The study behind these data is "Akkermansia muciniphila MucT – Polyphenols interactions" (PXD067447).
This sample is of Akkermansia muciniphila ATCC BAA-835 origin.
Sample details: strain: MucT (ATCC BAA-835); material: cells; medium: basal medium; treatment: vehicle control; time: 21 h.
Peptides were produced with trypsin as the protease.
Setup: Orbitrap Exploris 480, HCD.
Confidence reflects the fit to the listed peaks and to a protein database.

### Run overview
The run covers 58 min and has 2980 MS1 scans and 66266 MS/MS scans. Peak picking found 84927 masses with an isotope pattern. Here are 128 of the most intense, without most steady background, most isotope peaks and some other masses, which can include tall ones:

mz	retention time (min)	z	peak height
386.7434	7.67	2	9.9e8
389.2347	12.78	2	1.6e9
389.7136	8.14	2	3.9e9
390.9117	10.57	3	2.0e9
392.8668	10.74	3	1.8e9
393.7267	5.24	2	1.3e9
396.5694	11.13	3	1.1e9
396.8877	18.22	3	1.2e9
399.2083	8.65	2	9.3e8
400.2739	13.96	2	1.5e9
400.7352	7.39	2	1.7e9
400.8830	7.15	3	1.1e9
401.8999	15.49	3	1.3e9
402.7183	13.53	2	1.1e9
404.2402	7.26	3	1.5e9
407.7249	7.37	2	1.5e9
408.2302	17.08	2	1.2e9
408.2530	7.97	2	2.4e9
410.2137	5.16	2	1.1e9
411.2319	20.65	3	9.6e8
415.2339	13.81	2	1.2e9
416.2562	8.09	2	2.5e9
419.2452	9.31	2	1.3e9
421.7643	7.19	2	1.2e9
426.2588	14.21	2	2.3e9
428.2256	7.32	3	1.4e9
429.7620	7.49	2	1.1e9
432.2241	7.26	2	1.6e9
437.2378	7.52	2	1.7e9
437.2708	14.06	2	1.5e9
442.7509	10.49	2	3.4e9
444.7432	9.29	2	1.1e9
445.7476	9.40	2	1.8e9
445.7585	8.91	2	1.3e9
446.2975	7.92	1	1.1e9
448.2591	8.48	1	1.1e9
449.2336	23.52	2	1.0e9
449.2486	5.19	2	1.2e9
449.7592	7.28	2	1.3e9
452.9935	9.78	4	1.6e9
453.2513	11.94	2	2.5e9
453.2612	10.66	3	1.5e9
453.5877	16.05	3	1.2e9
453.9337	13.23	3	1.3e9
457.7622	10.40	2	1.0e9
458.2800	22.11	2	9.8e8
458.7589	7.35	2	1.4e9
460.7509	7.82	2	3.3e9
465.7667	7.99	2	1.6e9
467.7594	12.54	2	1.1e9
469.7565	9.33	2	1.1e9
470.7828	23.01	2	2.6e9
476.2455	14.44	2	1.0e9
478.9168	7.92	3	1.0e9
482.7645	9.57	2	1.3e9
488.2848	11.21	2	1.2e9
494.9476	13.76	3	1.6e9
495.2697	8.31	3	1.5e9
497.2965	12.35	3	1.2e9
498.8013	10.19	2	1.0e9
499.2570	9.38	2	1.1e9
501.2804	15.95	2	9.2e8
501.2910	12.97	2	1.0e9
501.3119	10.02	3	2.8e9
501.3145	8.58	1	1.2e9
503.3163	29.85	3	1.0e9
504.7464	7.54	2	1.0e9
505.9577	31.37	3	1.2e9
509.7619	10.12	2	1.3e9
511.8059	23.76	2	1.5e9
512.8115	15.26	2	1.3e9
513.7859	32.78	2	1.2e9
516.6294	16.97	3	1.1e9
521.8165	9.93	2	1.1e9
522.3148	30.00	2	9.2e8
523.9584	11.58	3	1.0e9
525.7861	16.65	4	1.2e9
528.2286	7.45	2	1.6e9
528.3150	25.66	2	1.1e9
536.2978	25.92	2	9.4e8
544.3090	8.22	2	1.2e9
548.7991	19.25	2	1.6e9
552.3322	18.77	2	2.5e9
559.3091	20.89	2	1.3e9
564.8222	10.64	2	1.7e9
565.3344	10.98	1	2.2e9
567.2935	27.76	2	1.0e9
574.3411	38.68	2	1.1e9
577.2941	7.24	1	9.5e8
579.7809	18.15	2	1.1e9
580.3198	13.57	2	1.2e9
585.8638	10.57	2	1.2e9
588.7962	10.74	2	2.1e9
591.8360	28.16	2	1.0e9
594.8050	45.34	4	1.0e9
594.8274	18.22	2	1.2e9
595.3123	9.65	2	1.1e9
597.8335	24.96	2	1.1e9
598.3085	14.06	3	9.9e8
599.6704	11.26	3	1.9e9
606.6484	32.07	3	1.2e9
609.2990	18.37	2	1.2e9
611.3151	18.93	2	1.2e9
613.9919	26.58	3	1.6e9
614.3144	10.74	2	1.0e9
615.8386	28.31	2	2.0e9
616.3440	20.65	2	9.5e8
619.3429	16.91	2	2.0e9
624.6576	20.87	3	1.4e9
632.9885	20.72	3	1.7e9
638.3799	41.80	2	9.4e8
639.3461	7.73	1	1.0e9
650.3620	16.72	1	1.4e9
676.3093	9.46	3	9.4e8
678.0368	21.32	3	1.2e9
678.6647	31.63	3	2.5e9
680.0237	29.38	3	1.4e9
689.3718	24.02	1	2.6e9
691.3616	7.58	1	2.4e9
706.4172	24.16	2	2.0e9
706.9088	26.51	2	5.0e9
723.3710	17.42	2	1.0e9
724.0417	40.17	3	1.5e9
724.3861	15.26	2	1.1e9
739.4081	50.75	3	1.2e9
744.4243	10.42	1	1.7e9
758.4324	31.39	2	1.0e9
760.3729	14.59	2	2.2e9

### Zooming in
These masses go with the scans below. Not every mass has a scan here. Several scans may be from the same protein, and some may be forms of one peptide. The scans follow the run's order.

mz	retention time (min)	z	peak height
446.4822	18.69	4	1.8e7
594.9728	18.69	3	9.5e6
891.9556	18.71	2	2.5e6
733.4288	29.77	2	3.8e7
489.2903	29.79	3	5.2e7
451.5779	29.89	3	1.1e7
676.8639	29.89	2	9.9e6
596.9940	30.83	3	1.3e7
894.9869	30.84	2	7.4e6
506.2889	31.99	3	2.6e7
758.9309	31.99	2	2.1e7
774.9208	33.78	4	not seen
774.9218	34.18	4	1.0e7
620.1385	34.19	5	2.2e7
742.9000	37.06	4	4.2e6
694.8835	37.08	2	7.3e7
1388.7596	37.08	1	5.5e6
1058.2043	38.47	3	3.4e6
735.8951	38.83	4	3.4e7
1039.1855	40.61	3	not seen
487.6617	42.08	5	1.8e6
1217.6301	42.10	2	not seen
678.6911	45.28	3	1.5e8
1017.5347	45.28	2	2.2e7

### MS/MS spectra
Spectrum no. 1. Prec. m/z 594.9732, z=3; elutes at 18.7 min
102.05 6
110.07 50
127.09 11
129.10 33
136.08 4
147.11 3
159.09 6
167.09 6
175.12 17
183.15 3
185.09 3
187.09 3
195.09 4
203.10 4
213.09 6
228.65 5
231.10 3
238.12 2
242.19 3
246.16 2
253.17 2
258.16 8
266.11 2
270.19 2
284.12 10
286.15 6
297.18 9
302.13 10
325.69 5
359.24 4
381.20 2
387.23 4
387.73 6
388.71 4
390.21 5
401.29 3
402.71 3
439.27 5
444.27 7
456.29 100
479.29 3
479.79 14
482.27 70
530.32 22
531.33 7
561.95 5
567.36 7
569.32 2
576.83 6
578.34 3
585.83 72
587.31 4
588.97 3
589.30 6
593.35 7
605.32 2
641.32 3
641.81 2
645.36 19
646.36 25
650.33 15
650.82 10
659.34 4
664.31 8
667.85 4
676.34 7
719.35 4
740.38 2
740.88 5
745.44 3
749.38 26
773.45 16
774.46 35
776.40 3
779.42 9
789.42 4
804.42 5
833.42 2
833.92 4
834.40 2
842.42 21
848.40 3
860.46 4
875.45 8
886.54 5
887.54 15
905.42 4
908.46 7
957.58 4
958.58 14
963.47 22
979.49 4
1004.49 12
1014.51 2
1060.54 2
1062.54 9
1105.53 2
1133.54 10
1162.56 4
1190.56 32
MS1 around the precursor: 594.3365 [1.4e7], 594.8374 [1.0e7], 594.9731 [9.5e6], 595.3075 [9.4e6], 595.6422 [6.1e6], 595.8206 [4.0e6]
Best candidate: VWYRQAAEEGHPLAR (confident, 99%)
Fragment assignments: y4 (456.29) | imm. H (110.07) | b10 (1190.56) | y13++ (749.38) | y14++ (842.42) | y1 (175.12) | b8 (1004.49) | b9 (1133.54) | y7 (779.42) | y5++ (297.18) | a2 (258.16) | b11++ (664.31) | b7 (875.45) | y5 (593.35) | y8 (908.46) | b2 (286.15) | imm. E (102.05) | p-NH3+++ (589.30) | imm. W (159.09) | y4-NH3 (439.27) | b6 (804.42) | y7++ (390.21) | y14+++ (561.95) | y6++ (325.69) | y4++ (228.65) | b4-H2O (587.31) | imm. Y (136.08) | y12++ (667.85) | y14-H2O++ 13C (833.92) | y3 (359.24) | a10 (1162.56) | y12-NH3++ (659.34) | p-H2O+++ (588.97) | b6++ (402.71) | y7-H2O++ (381.20) | y14-H2O++ (833.42) | y2 (246.16) | y13-H2O++ (740.38) | b4 (605.32)
Apparently also in the isolation window: ETALKDEIIR (2+), giving b2 (231.10) | b3 (302.13) | y3 (401.29) | y5 (645.36) | y6 (773.45) | y8 (957.58)

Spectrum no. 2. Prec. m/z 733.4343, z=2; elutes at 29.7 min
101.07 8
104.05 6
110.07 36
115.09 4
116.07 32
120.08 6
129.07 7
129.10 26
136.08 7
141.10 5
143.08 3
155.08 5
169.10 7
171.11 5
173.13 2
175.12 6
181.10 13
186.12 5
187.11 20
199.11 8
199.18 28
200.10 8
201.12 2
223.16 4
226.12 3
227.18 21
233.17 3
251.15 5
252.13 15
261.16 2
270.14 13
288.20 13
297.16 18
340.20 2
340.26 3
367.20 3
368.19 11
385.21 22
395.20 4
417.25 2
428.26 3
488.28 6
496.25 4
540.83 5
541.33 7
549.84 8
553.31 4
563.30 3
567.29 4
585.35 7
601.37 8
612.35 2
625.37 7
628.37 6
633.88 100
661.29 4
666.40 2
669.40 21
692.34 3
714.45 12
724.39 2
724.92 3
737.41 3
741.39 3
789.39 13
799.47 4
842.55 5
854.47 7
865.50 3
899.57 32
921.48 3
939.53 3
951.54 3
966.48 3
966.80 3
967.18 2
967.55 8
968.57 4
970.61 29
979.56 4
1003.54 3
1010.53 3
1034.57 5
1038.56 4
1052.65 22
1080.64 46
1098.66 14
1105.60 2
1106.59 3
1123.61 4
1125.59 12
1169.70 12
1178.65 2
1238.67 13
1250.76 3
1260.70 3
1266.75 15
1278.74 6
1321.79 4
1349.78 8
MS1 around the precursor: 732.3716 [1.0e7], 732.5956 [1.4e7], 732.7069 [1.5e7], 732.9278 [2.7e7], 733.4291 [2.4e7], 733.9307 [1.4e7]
Best candidate: GAAPAQAGKLLAELR (probable, 90%)
Fragment assignments: y12++ (633.88) | y10-H2O (1080.64) | y8 (899.57) | y9 (970.61) | LL-CO internal (199.18) | y13++ (669.40) | LL internal (227.18) | b4 (297.16) | y12 (1266.75) | y10 (1098.66) | y2 (288.20) | y6 (714.45) | y11 (1169.70) | b5 (368.19) | a2 (101.07) | y5 (601.37) | y10++ (549.84) | b3 (200.10) | y12-NH3++ (625.37) | b2 (129.07) | AP internal (169.10) | y11++ (585.35) | y10-NH3++ (541.33) | y4 (488.28) | y1 (175.12) | y7 (842.55) | AP-CO internal (141.10) | y10-H2O++ (540.83) | GK internal (186.12) | b7 (567.29) | AA-CO internal (115.09) | PAQAGK internal (553.31) | b6 (496.25) | p-NH3++ (724.92) | AA internal (143.08) | b10 (865.50) | y3 (417.25) | b13 (1178.65) | a5 (340.20)

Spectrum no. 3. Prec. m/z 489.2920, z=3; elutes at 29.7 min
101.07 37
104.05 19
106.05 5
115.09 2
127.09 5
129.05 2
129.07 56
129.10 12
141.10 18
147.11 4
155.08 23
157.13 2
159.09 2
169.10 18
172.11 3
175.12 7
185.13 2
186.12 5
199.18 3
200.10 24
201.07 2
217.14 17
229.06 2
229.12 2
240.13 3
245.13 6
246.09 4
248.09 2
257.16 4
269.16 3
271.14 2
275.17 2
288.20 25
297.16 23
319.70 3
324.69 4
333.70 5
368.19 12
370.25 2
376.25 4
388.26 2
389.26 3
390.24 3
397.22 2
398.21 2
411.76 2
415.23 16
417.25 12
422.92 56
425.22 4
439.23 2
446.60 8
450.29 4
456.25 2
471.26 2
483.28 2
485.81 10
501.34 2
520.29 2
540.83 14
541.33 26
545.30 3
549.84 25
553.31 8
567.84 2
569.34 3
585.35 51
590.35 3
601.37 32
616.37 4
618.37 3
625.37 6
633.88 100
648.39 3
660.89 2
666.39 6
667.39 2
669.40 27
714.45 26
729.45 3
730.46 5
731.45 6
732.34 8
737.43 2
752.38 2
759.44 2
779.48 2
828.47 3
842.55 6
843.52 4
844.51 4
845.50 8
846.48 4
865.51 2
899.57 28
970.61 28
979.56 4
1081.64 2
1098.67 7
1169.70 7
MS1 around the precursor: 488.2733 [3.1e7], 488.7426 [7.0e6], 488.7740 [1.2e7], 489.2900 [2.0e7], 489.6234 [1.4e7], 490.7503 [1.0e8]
The same neutral mass as scan 2, at another charge and at about the same time. The peaks in common include scan 2's y8, y9, y10, y10++, y11, y11++, y12++ and y13++.
Best candidate: GAAPAQAGKLLAELR (probable, 90%)
Fragment assignments: y12++ (633.88) | y12+++ (422.92) | b2 (129.07) | y11++ (585.35) | a2 (101.07) | y5 (601.37) | y8 (899.57) | y9 (970.61) | y13++ (669.40) | y10-NH3++ (541.33) | y6 (714.45) | y2 (288.20) | y10++ (549.84) | b3 (200.10) | b4 (297.16) | AP-CO internal (141.10) | AP internal (169.10) | y10-H2O++ (540.83) | b5 (368.19) | y3 (417.25) | y9++ (485.81) | PAQAGK internal (553.31) | y13+++ (446.60) | y1 (175.12) | y10 (1098.67) | y11 (1169.70) | y7 (842.55) | y12-NH3++ (625.37) | GK internal (186.12) | AGK internal (257.16) | y8++ (450.29) | PAQAG internal (425.22) | AAP internal (240.13) | a4 (269.16) | AGKL internal (370.25) | AQA internal (271.14) | y10-NH3 (1081.64) | LA-CO internal (157.13) | y13-NH3++ (660.89) | LA internal (185.13) | y4-NH3 (471.26) | p-H2O+++ (483.28)

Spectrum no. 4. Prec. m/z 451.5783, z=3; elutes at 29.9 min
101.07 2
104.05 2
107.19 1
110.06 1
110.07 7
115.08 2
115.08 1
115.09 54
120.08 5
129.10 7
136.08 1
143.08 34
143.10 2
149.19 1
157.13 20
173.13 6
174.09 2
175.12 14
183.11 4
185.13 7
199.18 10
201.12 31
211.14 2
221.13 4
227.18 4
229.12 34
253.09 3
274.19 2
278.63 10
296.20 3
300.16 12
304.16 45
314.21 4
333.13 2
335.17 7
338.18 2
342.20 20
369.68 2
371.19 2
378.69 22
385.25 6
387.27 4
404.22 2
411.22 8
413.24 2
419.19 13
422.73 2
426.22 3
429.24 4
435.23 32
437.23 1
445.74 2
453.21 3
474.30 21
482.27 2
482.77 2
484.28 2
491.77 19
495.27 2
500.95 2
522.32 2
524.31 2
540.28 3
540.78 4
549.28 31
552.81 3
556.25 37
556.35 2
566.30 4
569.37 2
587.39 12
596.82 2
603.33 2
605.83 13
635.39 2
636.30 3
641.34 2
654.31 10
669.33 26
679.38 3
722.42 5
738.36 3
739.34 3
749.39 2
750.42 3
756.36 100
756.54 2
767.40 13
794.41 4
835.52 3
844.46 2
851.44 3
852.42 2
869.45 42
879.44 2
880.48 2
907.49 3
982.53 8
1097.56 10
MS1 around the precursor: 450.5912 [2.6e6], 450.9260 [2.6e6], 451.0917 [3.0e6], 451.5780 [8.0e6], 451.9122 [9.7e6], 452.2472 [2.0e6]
Best candidate: AALDLLSLHDER (confident, 99%)
Fragment assignments: y6 (756.36) | a2 (115.09) | y2 (304.16) | y7 (869.45) | y4 (556.25) | b2 (143.08) | LD internal (229.12) | y7++ (435.23) | LS internal (201.12) | y9++ (549.28) | y5 (669.33) | y6++ (378.69) | AL-CO internal (157.13) | LDL internal (342.20) | y8++ (491.77) | y1 (175.12) | y10++ (605.83) | y3 (419.19) | ALD internal (300.16) | y4++ (278.63) | y9 (1097.56) | LL-CO internal (199.18) | y8 (982.53) | y5++ (335.17) | imm. H (110.07) | AL internal (185.13) | LS-CO internal (173.13) | LL internal (227.18) | DLLS internal (429.24) | LLS internal (314.21) | LS-H2O internal (183.11) | y6-NH3 (739.34) | y6-H2O (738.36) | LLS-H2O internal (296.20) | SLHD internal (453.21) | y7-H2O++ (426.22) | y7-H2O (851.44) | HD internal (253.09) | y10-H2O++ (596.82) | y11++ (641.34) | y7-NH3 (852.42) | b5 (484.28) | y6-H2O++ (369.68) | y8-H2O++ (482.77) | SLH internal (338.18) | y10+++ (404.22)

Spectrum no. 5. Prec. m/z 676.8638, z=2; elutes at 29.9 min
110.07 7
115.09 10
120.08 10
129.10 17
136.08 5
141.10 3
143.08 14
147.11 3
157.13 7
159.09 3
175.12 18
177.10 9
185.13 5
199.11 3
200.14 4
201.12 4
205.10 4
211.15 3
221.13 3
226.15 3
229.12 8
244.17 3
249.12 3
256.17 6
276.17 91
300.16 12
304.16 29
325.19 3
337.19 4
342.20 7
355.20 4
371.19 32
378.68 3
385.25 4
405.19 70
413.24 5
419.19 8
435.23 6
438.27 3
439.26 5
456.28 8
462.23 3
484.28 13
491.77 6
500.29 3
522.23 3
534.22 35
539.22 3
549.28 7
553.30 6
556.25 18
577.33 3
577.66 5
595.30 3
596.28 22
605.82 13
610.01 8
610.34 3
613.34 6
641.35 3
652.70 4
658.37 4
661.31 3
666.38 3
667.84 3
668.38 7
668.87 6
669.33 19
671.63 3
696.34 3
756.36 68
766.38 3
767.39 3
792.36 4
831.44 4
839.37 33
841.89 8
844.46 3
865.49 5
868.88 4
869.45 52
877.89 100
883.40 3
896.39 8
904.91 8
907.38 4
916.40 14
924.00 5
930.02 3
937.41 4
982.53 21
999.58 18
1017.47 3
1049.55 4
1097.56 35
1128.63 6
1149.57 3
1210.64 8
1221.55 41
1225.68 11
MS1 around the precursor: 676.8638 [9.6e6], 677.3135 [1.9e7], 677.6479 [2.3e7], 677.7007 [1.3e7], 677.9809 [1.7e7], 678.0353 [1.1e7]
The same neutral mass as scan 4, in a different charge state and at about the same time. The peaks in common include that scan's y7, y7++, y8, y8++, y9, y9++, y10++ and y11++.
Best candidate: AALDLLSLHDER (confident, 99%)
Fragment assignments: y6 (756.36) | y7 (869.45) | y9 (1097.56) | b4 (371.19) | y2 (304.16) | y8 (982.53) | y5 (669.33) | y1 (175.12) | y4 (556.25) | b2 (143.08) | y10++ (605.82) | b5 (484.28) | ALD internal (300.16) | a2 (115.09) | a5 (456.28) | y3 (419.19) | y10 (1210.64) | imm. H (110.07) | y9++ (549.28) | LDL internal (342.20) | y8++ (491.77) | b3 (256.17) | y7++ (435.23) | ALDL internal (413.24) | y11++ (641.35) | y6++ (378.68) | b7-H2O (666.38) | y4-NH3 (539.22)
Apparently also in the isolation window: GFSFREDGPLDMRMDTR (3+), giving b2 (205.10) | y2 (276.17) | b5 (595.30) | b7 (839.37) | b8 (896.39) | b11 (1221.55)

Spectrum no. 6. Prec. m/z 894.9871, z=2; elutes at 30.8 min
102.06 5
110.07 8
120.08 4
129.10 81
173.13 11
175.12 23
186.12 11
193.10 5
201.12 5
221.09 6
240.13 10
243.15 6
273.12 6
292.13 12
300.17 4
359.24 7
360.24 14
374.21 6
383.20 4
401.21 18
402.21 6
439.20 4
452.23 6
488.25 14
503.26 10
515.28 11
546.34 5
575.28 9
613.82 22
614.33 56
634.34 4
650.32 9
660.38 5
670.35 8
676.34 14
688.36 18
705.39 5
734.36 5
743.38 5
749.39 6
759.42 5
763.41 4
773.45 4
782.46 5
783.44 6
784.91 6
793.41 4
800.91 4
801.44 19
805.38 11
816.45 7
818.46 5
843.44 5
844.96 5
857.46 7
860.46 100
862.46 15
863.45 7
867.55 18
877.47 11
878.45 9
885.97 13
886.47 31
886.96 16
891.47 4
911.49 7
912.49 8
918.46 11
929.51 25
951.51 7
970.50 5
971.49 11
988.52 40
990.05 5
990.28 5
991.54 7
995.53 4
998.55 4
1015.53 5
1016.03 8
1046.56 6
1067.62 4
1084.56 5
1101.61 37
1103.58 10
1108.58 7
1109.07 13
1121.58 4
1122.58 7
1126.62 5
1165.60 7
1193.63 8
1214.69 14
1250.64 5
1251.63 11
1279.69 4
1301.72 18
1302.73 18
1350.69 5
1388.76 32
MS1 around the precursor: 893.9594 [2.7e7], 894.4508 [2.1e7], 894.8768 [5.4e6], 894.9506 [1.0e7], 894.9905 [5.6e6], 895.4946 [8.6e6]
Best candidate: TGGGKSSLLQPLFEQAR (confident, 99%)
Fragment assignments: y7 (860.46) | y8 (988.52) | y9 (1101.61) | y12 (1388.76) | p-NH3++ (886.47) | b10 (929.51) | y1 (175.12) | b9 (801.44) | y11 13C (1302.73) | y11 (1301.72) | b5 (401.21) | b8 (688.36) | b6 (488.25) | y10 (1214.69) | p-H2O++ (885.97) | SL-CO internal (173.13) | GK internal (186.12) | y8-NH3 (971.49) | y4 (503.26) | y5 (650.32) | b7 (575.28) | b8-H2O (670.35) | b10-H2O 13C (912.49) | b10-H2O (911.49) | b4 (273.12) | y3 (374.21) | GGK internal (243.15) | b9-H2O (783.44) | SL internal (201.12) | y7-NH3 (843.44) | imm. E (102.06) | y8-H2O (970.50) | GGGK internal (300.17) | y6 (763.41) | imm. F (120.08) | a9 (773.45) | b5-H2O (383.20)

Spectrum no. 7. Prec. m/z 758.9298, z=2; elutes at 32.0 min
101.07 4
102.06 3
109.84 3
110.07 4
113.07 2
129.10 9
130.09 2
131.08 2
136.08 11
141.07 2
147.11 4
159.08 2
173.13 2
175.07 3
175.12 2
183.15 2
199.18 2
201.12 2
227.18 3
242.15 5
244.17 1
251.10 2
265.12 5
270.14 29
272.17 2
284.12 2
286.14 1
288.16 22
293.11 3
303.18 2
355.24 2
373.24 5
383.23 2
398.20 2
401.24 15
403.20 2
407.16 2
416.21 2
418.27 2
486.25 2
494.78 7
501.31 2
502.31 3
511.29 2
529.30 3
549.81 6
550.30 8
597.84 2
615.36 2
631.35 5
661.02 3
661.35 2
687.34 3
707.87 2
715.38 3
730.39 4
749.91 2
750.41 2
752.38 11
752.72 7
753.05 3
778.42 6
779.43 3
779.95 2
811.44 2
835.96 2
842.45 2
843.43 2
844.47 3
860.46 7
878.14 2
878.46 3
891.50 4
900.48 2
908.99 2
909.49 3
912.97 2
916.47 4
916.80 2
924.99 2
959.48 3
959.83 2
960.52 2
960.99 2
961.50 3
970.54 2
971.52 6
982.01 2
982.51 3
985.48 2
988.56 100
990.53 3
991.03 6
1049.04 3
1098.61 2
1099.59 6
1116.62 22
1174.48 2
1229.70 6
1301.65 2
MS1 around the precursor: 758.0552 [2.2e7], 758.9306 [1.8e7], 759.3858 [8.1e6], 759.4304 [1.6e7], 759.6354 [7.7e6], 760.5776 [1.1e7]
Best candidate: SSLLQPLFEQARK (confident, 99%)
Fragment assignments: y8 (988.56) | b3-H2O (270.14) | b3 (288.16) | y9 (1116.62) | b4 (401.24) | y1-H2O (129.10) | y9-NH3++ (550.30) | y8++ (494.78) | y9-NH3 (1099.59) | y6 (778.42) | y9-H2O++ (549.81) | y10 (1229.70) | LQ internal (242.15) | a4 (373.24) | y5 (631.35) | y1 (147.11) | imm. Q (101.07) | y7 (891.50) | y4 (502.31) | b5 (529.30) | imm. E (102.06) | LL internal (227.18) | b2 (175.07) | LLQ internal (355.24) | SL internal (201.12) | LL-CO internal (199.18) | p-NH3++ (750.41) | SL-CO internal (173.13) | y10++ (615.36) | y1-NH3 (130.09) | b5-H2O (511.29) | b4-H2O (383.23) | a5 (501.31) | y9-H2O (1098.61)

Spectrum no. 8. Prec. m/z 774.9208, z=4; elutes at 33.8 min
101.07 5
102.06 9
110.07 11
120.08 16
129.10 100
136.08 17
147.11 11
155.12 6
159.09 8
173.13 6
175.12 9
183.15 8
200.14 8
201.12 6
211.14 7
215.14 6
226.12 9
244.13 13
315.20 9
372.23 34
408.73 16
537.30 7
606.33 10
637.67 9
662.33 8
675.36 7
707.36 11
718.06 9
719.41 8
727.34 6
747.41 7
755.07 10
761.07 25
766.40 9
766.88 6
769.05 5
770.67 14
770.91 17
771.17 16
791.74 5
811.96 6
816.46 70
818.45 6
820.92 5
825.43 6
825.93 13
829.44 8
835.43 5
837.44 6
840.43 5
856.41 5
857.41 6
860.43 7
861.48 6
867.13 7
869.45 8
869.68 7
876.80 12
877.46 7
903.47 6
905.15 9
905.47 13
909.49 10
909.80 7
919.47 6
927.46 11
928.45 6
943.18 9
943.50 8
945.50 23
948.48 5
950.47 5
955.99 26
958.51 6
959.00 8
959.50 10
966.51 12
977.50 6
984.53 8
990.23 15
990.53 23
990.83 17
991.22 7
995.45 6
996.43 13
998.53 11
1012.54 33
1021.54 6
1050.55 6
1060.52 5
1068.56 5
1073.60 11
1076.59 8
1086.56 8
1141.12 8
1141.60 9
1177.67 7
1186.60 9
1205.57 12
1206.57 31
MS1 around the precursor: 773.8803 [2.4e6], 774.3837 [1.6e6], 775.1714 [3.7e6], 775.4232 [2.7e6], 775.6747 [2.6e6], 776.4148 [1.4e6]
Best candidate: KAALDLLSLHDERGMPYLKEPLSFPQK (confident, 99%)
Fragment assignments: y1-H2O (129.10) | y7 (816.46) | y3 (372.23) | b18++ (1012.54) | b17++ (955.99) | b20+++ (761.07) | y8 (945.50) | imm. Y (136.08) | y7++ (408.73) | imm. F (120.08) | p-NH3++++ (770.67) | b15++ (825.93) | y25+++ (966.51) | y9 (1073.60) | imm. H (110.07) | y1 (147.11) | y5 (606.33) | y23+++ (905.15) | b19+++ (718.06) | y20++ (1186.60) | imm. E (102.06) | b17+++ (637.67) | b19++ (1076.59) | b2 (200.14) | b20++ (1141.12) | y18++ (1086.56) | y6 (719.41) | b11 (1177.67) | y9++ (537.30) | b18+++ (675.36) | imm. Q (101.07)

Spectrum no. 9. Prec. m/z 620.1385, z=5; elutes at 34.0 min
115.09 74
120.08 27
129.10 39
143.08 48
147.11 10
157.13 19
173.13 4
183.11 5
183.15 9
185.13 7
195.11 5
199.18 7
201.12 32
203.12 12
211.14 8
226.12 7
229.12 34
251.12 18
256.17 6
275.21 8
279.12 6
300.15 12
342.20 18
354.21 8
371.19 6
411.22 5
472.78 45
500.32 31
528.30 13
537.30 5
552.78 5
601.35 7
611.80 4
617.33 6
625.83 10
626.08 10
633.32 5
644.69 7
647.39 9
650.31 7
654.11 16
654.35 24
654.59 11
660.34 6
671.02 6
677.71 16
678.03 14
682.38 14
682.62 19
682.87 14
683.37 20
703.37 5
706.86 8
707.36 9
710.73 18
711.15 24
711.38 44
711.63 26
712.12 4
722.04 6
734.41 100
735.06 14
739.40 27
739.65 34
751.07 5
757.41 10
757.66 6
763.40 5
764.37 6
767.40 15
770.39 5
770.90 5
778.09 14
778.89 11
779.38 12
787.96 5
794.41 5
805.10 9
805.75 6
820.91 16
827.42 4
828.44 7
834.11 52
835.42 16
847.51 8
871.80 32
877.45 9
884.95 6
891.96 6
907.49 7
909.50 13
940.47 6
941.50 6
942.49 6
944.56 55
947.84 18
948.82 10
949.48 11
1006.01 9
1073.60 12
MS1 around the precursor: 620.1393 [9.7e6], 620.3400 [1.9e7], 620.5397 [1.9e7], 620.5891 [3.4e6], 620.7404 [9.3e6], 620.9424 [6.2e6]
Against scan 5, this peptide measures about 1743.94 Da heavier. Shared peaks include scan 5's b2, b3 and b4.
Best candidate: AALDLLSLHDERGMPYLKEPLSFPQKK (confident, 99%)
Fragment assignments: y6 (734.41) | a2 (115.09) | y8 (944.56) | y21+++ (834.11) | b2 (143.08) | y8++ (472.78) | y1-H2O (129.10) | LD internal (229.12) | LS internal (201.12) | y22+++ (871.80) | y4 (500.32) | imm. F (120.08) | y17+++ (683.37) | AL-CO internal (157.13) | LDL internal (342.20) | y24+++ (947.84) | y19+++ (767.40) | y9-H2O++ (528.30) | y23+++ (909.50) | y9 (1073.60) | ALD internal (300.15) | y1 (147.11) | y5 (647.39) | PL-CO internal (183.15) | y20+++ (805.10) | PL internal (211.14) | y7 (847.51) | PQK internal (354.21) | y2 (275.21) | y10++ (601.35) | PQ internal (226.12) | AL internal (185.13) | b4 (371.19) | b25+++ (941.50) | b3 (256.17) | y9++ (537.30) | LS-H2O internal (183.11) | y13++ (787.96) | LS-CO internal (173.13)

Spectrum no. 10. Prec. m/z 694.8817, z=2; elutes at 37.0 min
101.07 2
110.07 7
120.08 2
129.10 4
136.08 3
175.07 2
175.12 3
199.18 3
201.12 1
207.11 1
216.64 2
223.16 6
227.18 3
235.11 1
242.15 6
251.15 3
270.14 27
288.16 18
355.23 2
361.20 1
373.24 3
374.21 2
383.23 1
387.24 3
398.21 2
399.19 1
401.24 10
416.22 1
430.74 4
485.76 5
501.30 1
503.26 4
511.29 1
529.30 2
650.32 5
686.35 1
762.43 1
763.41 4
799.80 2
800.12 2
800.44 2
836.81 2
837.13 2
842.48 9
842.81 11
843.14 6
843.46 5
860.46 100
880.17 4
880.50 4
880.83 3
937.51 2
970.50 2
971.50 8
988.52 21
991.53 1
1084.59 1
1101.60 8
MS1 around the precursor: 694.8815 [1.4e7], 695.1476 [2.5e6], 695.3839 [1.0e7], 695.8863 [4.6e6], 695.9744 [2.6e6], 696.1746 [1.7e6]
Compared with scan 7, the neutral mass is about 128.10 Da lighter. Recurring here: that scan's b2, b3, b4 and b5. Moved by the same mass: that scan's y4 to 374.21 (y3 here), y5 to 503.26 (y4 here), y6 to 650.32 (y5 here), y7 to 763.41 (y6 here), y8 to 860.46 (y7 here).
Best candidate: SSLLQPLFEQAR (confident, 99%)
Fragment assignments: y7 (860.46) | b3-H2O (270.14) | y8 (988.52) | b3 (288.16) | b4 (401.24) | y9 (1101.60) | y8-NH3 (971.50) | LQ internal (242.15) | y8-H2O++ (485.76) | y5 (650.32) | y4 (503.26) | y7++ (430.74) | y6 (763.41) | a4 (373.24) | y1 (175.12) | LL internal (227.18) | LL-CO internal (199.18) | y3 (374.21) | imm. Q (101.07) | y8-H2O (970.50) | LLQ internal (355.23) | b5 (529.30) | imm. F (120.08) | b2 (175.07) | b5-H2O (511.29) | y9-NH3 (1084.59) | b4-H2O (383.23) | SL internal (201.12) | a5 (501.30) | PLFEQA internal (686.35)

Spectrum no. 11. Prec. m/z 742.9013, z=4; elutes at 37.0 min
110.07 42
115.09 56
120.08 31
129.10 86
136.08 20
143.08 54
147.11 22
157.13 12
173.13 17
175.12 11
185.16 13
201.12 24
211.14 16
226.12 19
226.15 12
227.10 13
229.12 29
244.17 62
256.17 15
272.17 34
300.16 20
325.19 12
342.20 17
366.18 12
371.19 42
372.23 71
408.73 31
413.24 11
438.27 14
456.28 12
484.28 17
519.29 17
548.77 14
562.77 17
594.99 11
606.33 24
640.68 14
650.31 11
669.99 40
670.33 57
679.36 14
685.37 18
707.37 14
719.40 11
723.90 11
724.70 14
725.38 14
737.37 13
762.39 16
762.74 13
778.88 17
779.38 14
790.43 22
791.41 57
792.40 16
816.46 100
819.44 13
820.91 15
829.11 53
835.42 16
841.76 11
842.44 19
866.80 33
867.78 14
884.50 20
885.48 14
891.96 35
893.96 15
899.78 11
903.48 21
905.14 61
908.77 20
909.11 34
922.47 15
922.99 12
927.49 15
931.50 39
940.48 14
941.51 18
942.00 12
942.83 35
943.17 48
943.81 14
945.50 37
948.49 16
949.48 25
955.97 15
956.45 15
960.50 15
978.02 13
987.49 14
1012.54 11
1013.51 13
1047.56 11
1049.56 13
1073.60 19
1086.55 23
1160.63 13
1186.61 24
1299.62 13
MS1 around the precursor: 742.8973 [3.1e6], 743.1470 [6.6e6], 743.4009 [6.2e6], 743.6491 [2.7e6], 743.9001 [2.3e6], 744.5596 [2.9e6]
Against scan 8, this peptide measures about 128.08 Da lighter. Shared peaks include that scan's y6, y7, y7++, y8, y9, y18++, y20++ and y23+++. Shifted by that mass, divided by the ion's charge: that scan's b17++ to 891.96 (b16++ here), b18++ to 948.49 (b17++ here), b19++ to 1012.54 (b18++ here).
Best candidate: AALDLLSLHDERGMPYLKEPLSFPQK (probable, 90%)
Fragment assignments: y7 (816.46) | y1-H2O (129.10) | y3 (372.23) | y23+++ (905.14) | y20+++ (791.41) | a2 (115.09) | b2 (143.08) | y21+++ (829.11) | b4 (371.19) | imm. H (110.07) | y8 (945.50) | b16++ (891.96) | y24+++ (942.83) | y22+++ (866.80) | imm. F (120.08) | y7++ (408.73) | LD internal (229.12) | y5 (606.33) | LS internal (201.12) | y20++ (1186.61) | y18++ (1086.55) | y1 (147.11) | ALD internal (300.16) | imm. Y (136.08) | PQ internal (226.12) | y9 (1073.60) | b5 (484.28) | LS-CO internal (173.13) | LDL internal (342.20) | y4 (519.29) | b17++ (948.49) | y19+++ (762.39) | PL internal (211.14) | b3 (256.17) | y16++ (960.50) | y8-H2O (927.49) | y16+++ (640.68) | y18+++ (724.70) | b10 (1049.56) | EP internal (227.10) | LHD internal (366.18) | a5 (456.28) | ALDL internal (413.24) | y12++ (723.90) | y6 (719.40) | b18++ (1012.54)

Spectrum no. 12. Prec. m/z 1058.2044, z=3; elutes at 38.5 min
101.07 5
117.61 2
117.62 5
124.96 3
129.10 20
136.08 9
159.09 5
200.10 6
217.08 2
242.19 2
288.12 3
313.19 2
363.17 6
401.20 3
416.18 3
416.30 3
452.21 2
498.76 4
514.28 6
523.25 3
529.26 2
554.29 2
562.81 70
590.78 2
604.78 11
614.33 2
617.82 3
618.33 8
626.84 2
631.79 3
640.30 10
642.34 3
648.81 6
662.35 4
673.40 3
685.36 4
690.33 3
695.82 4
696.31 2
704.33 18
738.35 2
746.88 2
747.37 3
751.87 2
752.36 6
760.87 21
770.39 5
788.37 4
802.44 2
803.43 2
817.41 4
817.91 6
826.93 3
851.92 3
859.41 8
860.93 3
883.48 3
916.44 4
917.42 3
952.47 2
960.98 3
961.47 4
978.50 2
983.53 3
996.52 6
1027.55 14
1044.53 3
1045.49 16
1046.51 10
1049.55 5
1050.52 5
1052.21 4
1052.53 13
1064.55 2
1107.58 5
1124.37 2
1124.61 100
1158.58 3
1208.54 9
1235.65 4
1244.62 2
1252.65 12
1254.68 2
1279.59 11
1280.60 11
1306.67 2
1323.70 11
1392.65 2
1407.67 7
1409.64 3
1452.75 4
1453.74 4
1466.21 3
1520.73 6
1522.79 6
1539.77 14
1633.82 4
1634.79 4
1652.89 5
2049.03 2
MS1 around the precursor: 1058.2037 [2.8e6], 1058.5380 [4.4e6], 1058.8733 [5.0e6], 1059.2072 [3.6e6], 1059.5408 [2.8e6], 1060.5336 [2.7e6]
Best candidate: KLGSNNACAWYAQLISEAQPPQEQELRK (confident, 99%)
Fragment assignments: y9 (1124.61) | y9++ (562.81) | b14++ (760.87) | y1-H2O (129.10) | b13++ (704.33) | b10 (1045.49) | y13 (1539.77) | y8 (1027.55) | p-NH3+++ (1052.53) | y10 (1252.65) | y11 (1323.70) | b12 13C (1280.60) | b12 (1279.59) | b11++ (604.78) | b12++ (640.30) | b11 (1208.54) | imm. Y (136.08) | b9 (859.41) | y10-NH3++ (618.33) | b13 (1407.67) | b14 (1520.73) | y8++ (514.28) | b14-NH3++ (752.36) | AQ internal (200.10) | b15++ 13C (817.91) | YAQ internal (363.17) | imm. Q (101.07) | imm. W (159.09) | y13++ (770.39) | y9-NH3 (1107.58) | b15++ (817.41) | b17-H2O++ (916.44) | p-H2O+++ (1052.21) | y10-NH3 (1235.65) | y12 (1452.75) | b15 (1633.82) | b13-NH3++ (695.82) | b8 (788.37) | b7 (685.36) | y11++ (662.35) | b10++ (523.25) | y14++ (826.93) | SEA internal (288.12) | y15++ (883.48) | y5 (673.40) | b16++ (860.93) | y26++ (1466.21) | y10-H2O++ (617.82) | SEAQ internal (416.18) | b16-H2O++ (851.92) | y3 (416.30) | b12-NH3++ (631.79) | ISEA internal (401.20) | y9-NH3++ (554.29) | y21++ (1244.62) | AQL internal (313.19) | y6 (802.44) | b2 (242.19) | y18++ (1064.55) | y10++ (626.84) | b18-NH3++ (952.47) | b6 (614.33) | SE internal (217.08) | PPQE internal (452.21) | b14-H2O++ (751.87) | y11-NH3 (1306.67)

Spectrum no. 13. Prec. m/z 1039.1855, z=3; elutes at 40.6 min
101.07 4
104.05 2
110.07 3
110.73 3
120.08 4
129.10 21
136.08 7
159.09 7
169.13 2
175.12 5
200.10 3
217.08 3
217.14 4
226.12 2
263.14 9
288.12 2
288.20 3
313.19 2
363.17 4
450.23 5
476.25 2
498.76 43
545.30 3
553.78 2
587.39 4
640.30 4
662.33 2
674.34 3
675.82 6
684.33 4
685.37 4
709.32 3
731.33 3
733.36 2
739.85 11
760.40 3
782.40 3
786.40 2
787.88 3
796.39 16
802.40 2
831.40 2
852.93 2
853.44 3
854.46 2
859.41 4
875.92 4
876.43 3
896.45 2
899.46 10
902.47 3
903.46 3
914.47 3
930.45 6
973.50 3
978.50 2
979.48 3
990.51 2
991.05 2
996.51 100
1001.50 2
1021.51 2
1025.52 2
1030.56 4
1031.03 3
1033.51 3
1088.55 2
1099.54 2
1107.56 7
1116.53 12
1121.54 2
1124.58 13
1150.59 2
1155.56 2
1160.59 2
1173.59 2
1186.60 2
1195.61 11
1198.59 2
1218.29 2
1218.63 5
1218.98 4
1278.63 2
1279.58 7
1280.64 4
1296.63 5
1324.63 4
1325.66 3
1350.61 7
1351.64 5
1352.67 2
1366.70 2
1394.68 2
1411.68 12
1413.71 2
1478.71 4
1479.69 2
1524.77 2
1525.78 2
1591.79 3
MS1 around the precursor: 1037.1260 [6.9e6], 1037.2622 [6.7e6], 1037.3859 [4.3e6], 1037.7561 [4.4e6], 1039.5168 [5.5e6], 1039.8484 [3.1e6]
Compared with scan 12, the neutral mass is about 57.06 Da lighter. Shared peaks include that scan's b7. Moved by the same mass: scan 12's b13 to 1350.61 (b12 here), y10 to 1195.61.
Best candidate: KLGSNNAC[Propionamide]AWYAQLISEAQPPQEQELR (likely, 70%)
Fragment assignments: y8 (996.51) | y8++ (498.76) | b14++ (796.39) | y9 (1124.58) | y12 (1411.68) | b10 (1116.53) | y10 (1195.61) | b13++ (739.85) | y7 (899.46) | imm. Y (136.08) | b11 (1279.58) | b12 (1350.61) | y9-NH3 (1107.56) | imm. W (159.09) | b9 (930.45) | b12++ (675.82) | y7++ (450.23) | y1 (175.12) | b11++ (640.30) | imm. Q (101.07) | YAQ internal (363.17) | b8 (859.41) | b7 (685.37) | AQ internal (200.10) | y4 (545.30) | y2 (288.20) | b15++ 13C (853.44) | y8-NH3 (979.48) | b13-NH3++ (731.33) | p-NH3+++ (1033.51) | b14 (1591.79) | b14-NH3++ (787.88) | y5 (674.34) | SE internal (217.08) | y13 13C (1525.78) | y8-H2O (978.50) | SEA internal (288.12) | y9-H2O++ (553.78) | y6 (802.40) | b16++ (896.45) | y13 (1524.77) | AQL internal (313.19) | b15++ (852.93) | QP internal (226.12) | YAQL internal (476.25)

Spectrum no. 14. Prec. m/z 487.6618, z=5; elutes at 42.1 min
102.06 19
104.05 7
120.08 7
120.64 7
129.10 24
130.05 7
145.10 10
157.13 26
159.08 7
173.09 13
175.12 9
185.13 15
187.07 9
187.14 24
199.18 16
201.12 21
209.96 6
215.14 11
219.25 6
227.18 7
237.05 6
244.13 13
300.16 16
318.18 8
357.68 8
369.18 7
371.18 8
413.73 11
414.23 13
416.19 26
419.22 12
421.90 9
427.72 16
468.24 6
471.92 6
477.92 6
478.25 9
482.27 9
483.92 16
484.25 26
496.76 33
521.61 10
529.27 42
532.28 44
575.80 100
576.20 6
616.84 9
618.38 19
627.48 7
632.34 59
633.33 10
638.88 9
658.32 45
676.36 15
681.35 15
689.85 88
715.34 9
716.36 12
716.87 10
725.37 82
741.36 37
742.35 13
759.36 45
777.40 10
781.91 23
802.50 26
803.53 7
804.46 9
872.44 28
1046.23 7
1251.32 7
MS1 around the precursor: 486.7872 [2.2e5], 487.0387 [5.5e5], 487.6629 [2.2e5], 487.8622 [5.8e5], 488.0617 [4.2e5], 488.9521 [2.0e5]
Best candidate: SRGDLETLLADLSAGMKEKTGGGK (probable, 90%)
Fragment assignments: y12++ (575.80) | y14++ (689.85) | y15++ (725.37) | y13++ (632.34) | b7 (759.36) | b6 (658.32) | y11++ (532.28) | b5 (529.27) | y10++ (496.76) | b8 (872.44) | b4 (416.19) | LA-CO internal (157.13) | p-NH3^5 (484.25) | TL-CO internal (187.14) | y1-H2O (129.10) | y16++ (781.91) | LS internal (201.12) | imm. E (102.06) | b8-H2O++ (427.72) | LAD internal (300.16) | y15+++ (483.92) | y7 (676.36) | LA internal (185.13) | y3-NH3 (244.13) | y5 (419.22) | TL internal (215.14) | y16+++ (521.61) | y13+++ (421.90) | y8 (804.46) | AD internal (187.07) | b7-H2O++ (371.18) | y4 (318.18) | SA internal (159.08) | imm. M (104.05)

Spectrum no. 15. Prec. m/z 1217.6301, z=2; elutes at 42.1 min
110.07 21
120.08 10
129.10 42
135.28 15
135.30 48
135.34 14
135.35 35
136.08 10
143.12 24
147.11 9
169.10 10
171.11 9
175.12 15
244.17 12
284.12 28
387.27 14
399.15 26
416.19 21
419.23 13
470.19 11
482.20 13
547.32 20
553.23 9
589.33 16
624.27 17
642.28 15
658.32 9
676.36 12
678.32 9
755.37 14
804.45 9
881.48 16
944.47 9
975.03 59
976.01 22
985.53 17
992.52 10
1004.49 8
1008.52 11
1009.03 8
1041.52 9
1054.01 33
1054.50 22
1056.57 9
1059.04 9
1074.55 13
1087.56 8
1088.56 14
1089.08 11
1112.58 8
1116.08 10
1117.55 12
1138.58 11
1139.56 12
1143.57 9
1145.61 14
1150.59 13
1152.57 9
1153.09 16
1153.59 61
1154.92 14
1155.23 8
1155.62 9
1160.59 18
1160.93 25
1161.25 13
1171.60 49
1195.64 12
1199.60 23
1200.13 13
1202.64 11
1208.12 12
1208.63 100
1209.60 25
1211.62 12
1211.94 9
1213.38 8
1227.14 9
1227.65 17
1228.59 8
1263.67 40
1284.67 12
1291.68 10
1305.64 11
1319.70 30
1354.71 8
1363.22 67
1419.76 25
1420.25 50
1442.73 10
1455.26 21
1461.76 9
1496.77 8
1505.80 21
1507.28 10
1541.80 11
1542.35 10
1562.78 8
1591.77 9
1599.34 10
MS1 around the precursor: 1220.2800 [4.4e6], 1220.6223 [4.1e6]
The same neutral mass as scan 14, in a different charge state and at about the same time. Recurring here: scan 14's b4, b6, y5, y7 and y8.
Best candidate: SRGDLETLLADLSAGMKEKTGGGK (probable, 90%)
Fragment assignments: p-H2O++ (1208.63) | b11-H2O (1153.59) | b11 (1171.60) | y1-H2O (129.10) | y13 (1263.67) | b4 (416.19) | y6 (547.32) | b9 (985.53) | y12 (1150.59) | y5 (419.23) | y7 (676.36) | b12 (1284.67) | b19++ (1008.52) | y10 (992.52) | b22++ (1116.08) | b14 (1442.73) | y8 (804.45) | y1 (147.11) | b10 (1056.57) | b18++ (944.47) | b6 (658.32) | b20++ (1059.04) | b21++ (1087.56)

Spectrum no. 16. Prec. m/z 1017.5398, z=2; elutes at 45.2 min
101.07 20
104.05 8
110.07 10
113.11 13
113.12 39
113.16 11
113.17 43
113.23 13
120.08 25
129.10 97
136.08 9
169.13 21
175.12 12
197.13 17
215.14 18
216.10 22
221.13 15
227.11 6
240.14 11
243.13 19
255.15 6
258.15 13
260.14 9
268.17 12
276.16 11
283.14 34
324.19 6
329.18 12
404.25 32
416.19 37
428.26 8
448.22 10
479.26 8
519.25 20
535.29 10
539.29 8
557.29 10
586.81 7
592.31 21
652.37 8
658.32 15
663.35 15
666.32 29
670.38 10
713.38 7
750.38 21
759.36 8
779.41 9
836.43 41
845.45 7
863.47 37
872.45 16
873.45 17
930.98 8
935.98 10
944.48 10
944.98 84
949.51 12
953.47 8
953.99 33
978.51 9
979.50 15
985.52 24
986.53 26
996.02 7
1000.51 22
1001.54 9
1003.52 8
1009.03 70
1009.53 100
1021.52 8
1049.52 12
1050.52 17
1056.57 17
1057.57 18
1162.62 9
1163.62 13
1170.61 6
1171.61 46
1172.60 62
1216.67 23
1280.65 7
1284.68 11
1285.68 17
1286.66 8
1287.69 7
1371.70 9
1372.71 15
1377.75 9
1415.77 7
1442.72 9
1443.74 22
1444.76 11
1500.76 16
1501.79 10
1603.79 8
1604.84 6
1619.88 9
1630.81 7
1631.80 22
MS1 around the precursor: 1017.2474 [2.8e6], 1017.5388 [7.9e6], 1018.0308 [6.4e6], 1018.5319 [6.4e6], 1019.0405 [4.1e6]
Against scan 15, this peptide measures about 400.18 Da lighter. Recurring here: that scan's b4, b6, b9, b10, b11, b12 and b18++. Moved by the same mass: that scan's y13 to 863.47 (y8 here).
Best candidate: SRGDLETLLADLSAGMKEK (probable, 90%)
Fragment assignments: p-NH3++ 13C (1009.53) | y1-H2O (129.10) | p-NH3++ (1009.03) | b11 (1171.61) | b4 (416.19) | y8 (863.47) | y3 (404.25) | b9 13C (986.53) | b9 (985.52) | SAG internal (216.10) | y7 (750.38) | y5 (592.31) | b10 13C (1057.57) | b8 13C (873.45) | b12 13C (1285.68) | b10 (1056.57) | b8 (872.45) | y6 (663.35) | b13 13C (1372.71) | b6 (658.32) | y2-H2O (258.15) | y11 13C (1163.62) | LSAG internal (329.18) | y10 (1049.52) | y2 (276.16) | b12 (1284.68) | b18++ (944.48) | y4 (535.29) | b13 (1371.70) | y11 (1162.62) | b7 (759.36) | imm. M (104.05) | b16 (1630.81) | y8-H2O (845.45) | b2-NH3 (227.11)

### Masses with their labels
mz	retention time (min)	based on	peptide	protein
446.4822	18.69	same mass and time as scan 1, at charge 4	VWYRQAAEEGHPLAR	Sel1 domain protein repeat-containing protein (B2UPU2)
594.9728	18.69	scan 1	VWYRQAAEEGHPLAR	Sel1 domain protein repeat-containing protein (B2UPU2)
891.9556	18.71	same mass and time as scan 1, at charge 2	VWYRQAAEEGHPLAR	Sel1 domain protein repeat-containing protein (B2UPU2)
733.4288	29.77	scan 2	GAAPAQAGKLLAELR	Sel1 domain protein repeat-containing protein (B2UPU2)
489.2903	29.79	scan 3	GAAPAQAGKLLAELR	Sel1 domain protein repeat-containing protein (B2UPU2)
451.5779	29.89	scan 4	AALDLLSLHDER	Sel1 domain protein repeat-containing protein (B2UPU2)
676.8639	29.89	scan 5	AALDLLSLHDER	Sel1 domain protein repeat-containing protein (B2UPU2)
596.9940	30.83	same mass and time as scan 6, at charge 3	TGGGKSSLLQPLFEQAR	Sel1 domain protein repeat-containing protein (B2UPU2)
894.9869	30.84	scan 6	TGGGKSSLLQPLFEQAR	Sel1 domain protein repeat-containing protein (B2UPU2)
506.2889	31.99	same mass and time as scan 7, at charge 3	SSLLQPLFEQARK	Sel1 domain protein repeat-containing protein (B2UPU2)
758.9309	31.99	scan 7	SSLLQPLFEQARK	Sel1 domain protein repeat-containing protein (B2UPU2)
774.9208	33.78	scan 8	KAALDLLSLHDERGMPYLKEPLSFPQK	Sel1 domain protein repeat-containing protein (B2UPU2)
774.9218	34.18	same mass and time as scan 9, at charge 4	AALDLLSLHDERGMPYLKEPLSFPQKK	Sel1 domain protein repeat-containing protein (B2UPU2)
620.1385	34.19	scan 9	AALDLLSLHDERGMPYLKEPLSFPQKK	Sel1 domain protein repeat-containing protein (B2UPU2)
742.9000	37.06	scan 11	AALDLLSLHDERGMPYLKEPLSFPQK	Sel1 domain protein repeat-containing protein (B2UPU2)
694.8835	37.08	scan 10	SSLLQPLFEQAR	Sel1 domain protein repeat-containing protein (B2UPU2)
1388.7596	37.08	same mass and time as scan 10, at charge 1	SSLLQPLFEQAR	Sel1 domain protein repeat-containing protein (B2UPU2)
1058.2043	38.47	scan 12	KLGSNNACAWYAQLISEAQPPQEQELRK	Sel1 domain protein repeat-containing protein (B2UPU2)
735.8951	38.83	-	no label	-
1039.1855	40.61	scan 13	KLGSNNAC[Propionamide]AWYAQLISEAQPPQEQELR (uncertain)	Sel1 domain protein repeat-containing protein (B2UPU2), if the peptide is right
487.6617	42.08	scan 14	SRGDLETLLADLSAGMKEKTGGGK	Sel1 domain protein repeat-containing protein (B2UPU2)
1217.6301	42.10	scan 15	SRGDLETLLADLSAGMKEKTGGGK	Sel1 domain protein repeat-containing protein (B2UPU2)
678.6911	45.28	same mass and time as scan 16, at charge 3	SRGDLETLLADLSAGMKEK	Sel1 domain protein repeat-containing protein (B2UPU2)
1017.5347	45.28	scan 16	SRGDLETLLADLSAGMKEK	Sel1 domain protein repeat-containing protein (B2UPU2)

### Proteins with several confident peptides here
- Scans 1, 2, 3, 4, 5, 6, 7, 8, 9, 10, 11, 12, 14, 15 and 16: 12 peptides of Sel1 domain protein repeat-containing protein (Amuc_2163, B2UPU2). These scans cover residues 265-370 and 426-440 of its 920 residues. Scan 13 may belong here too.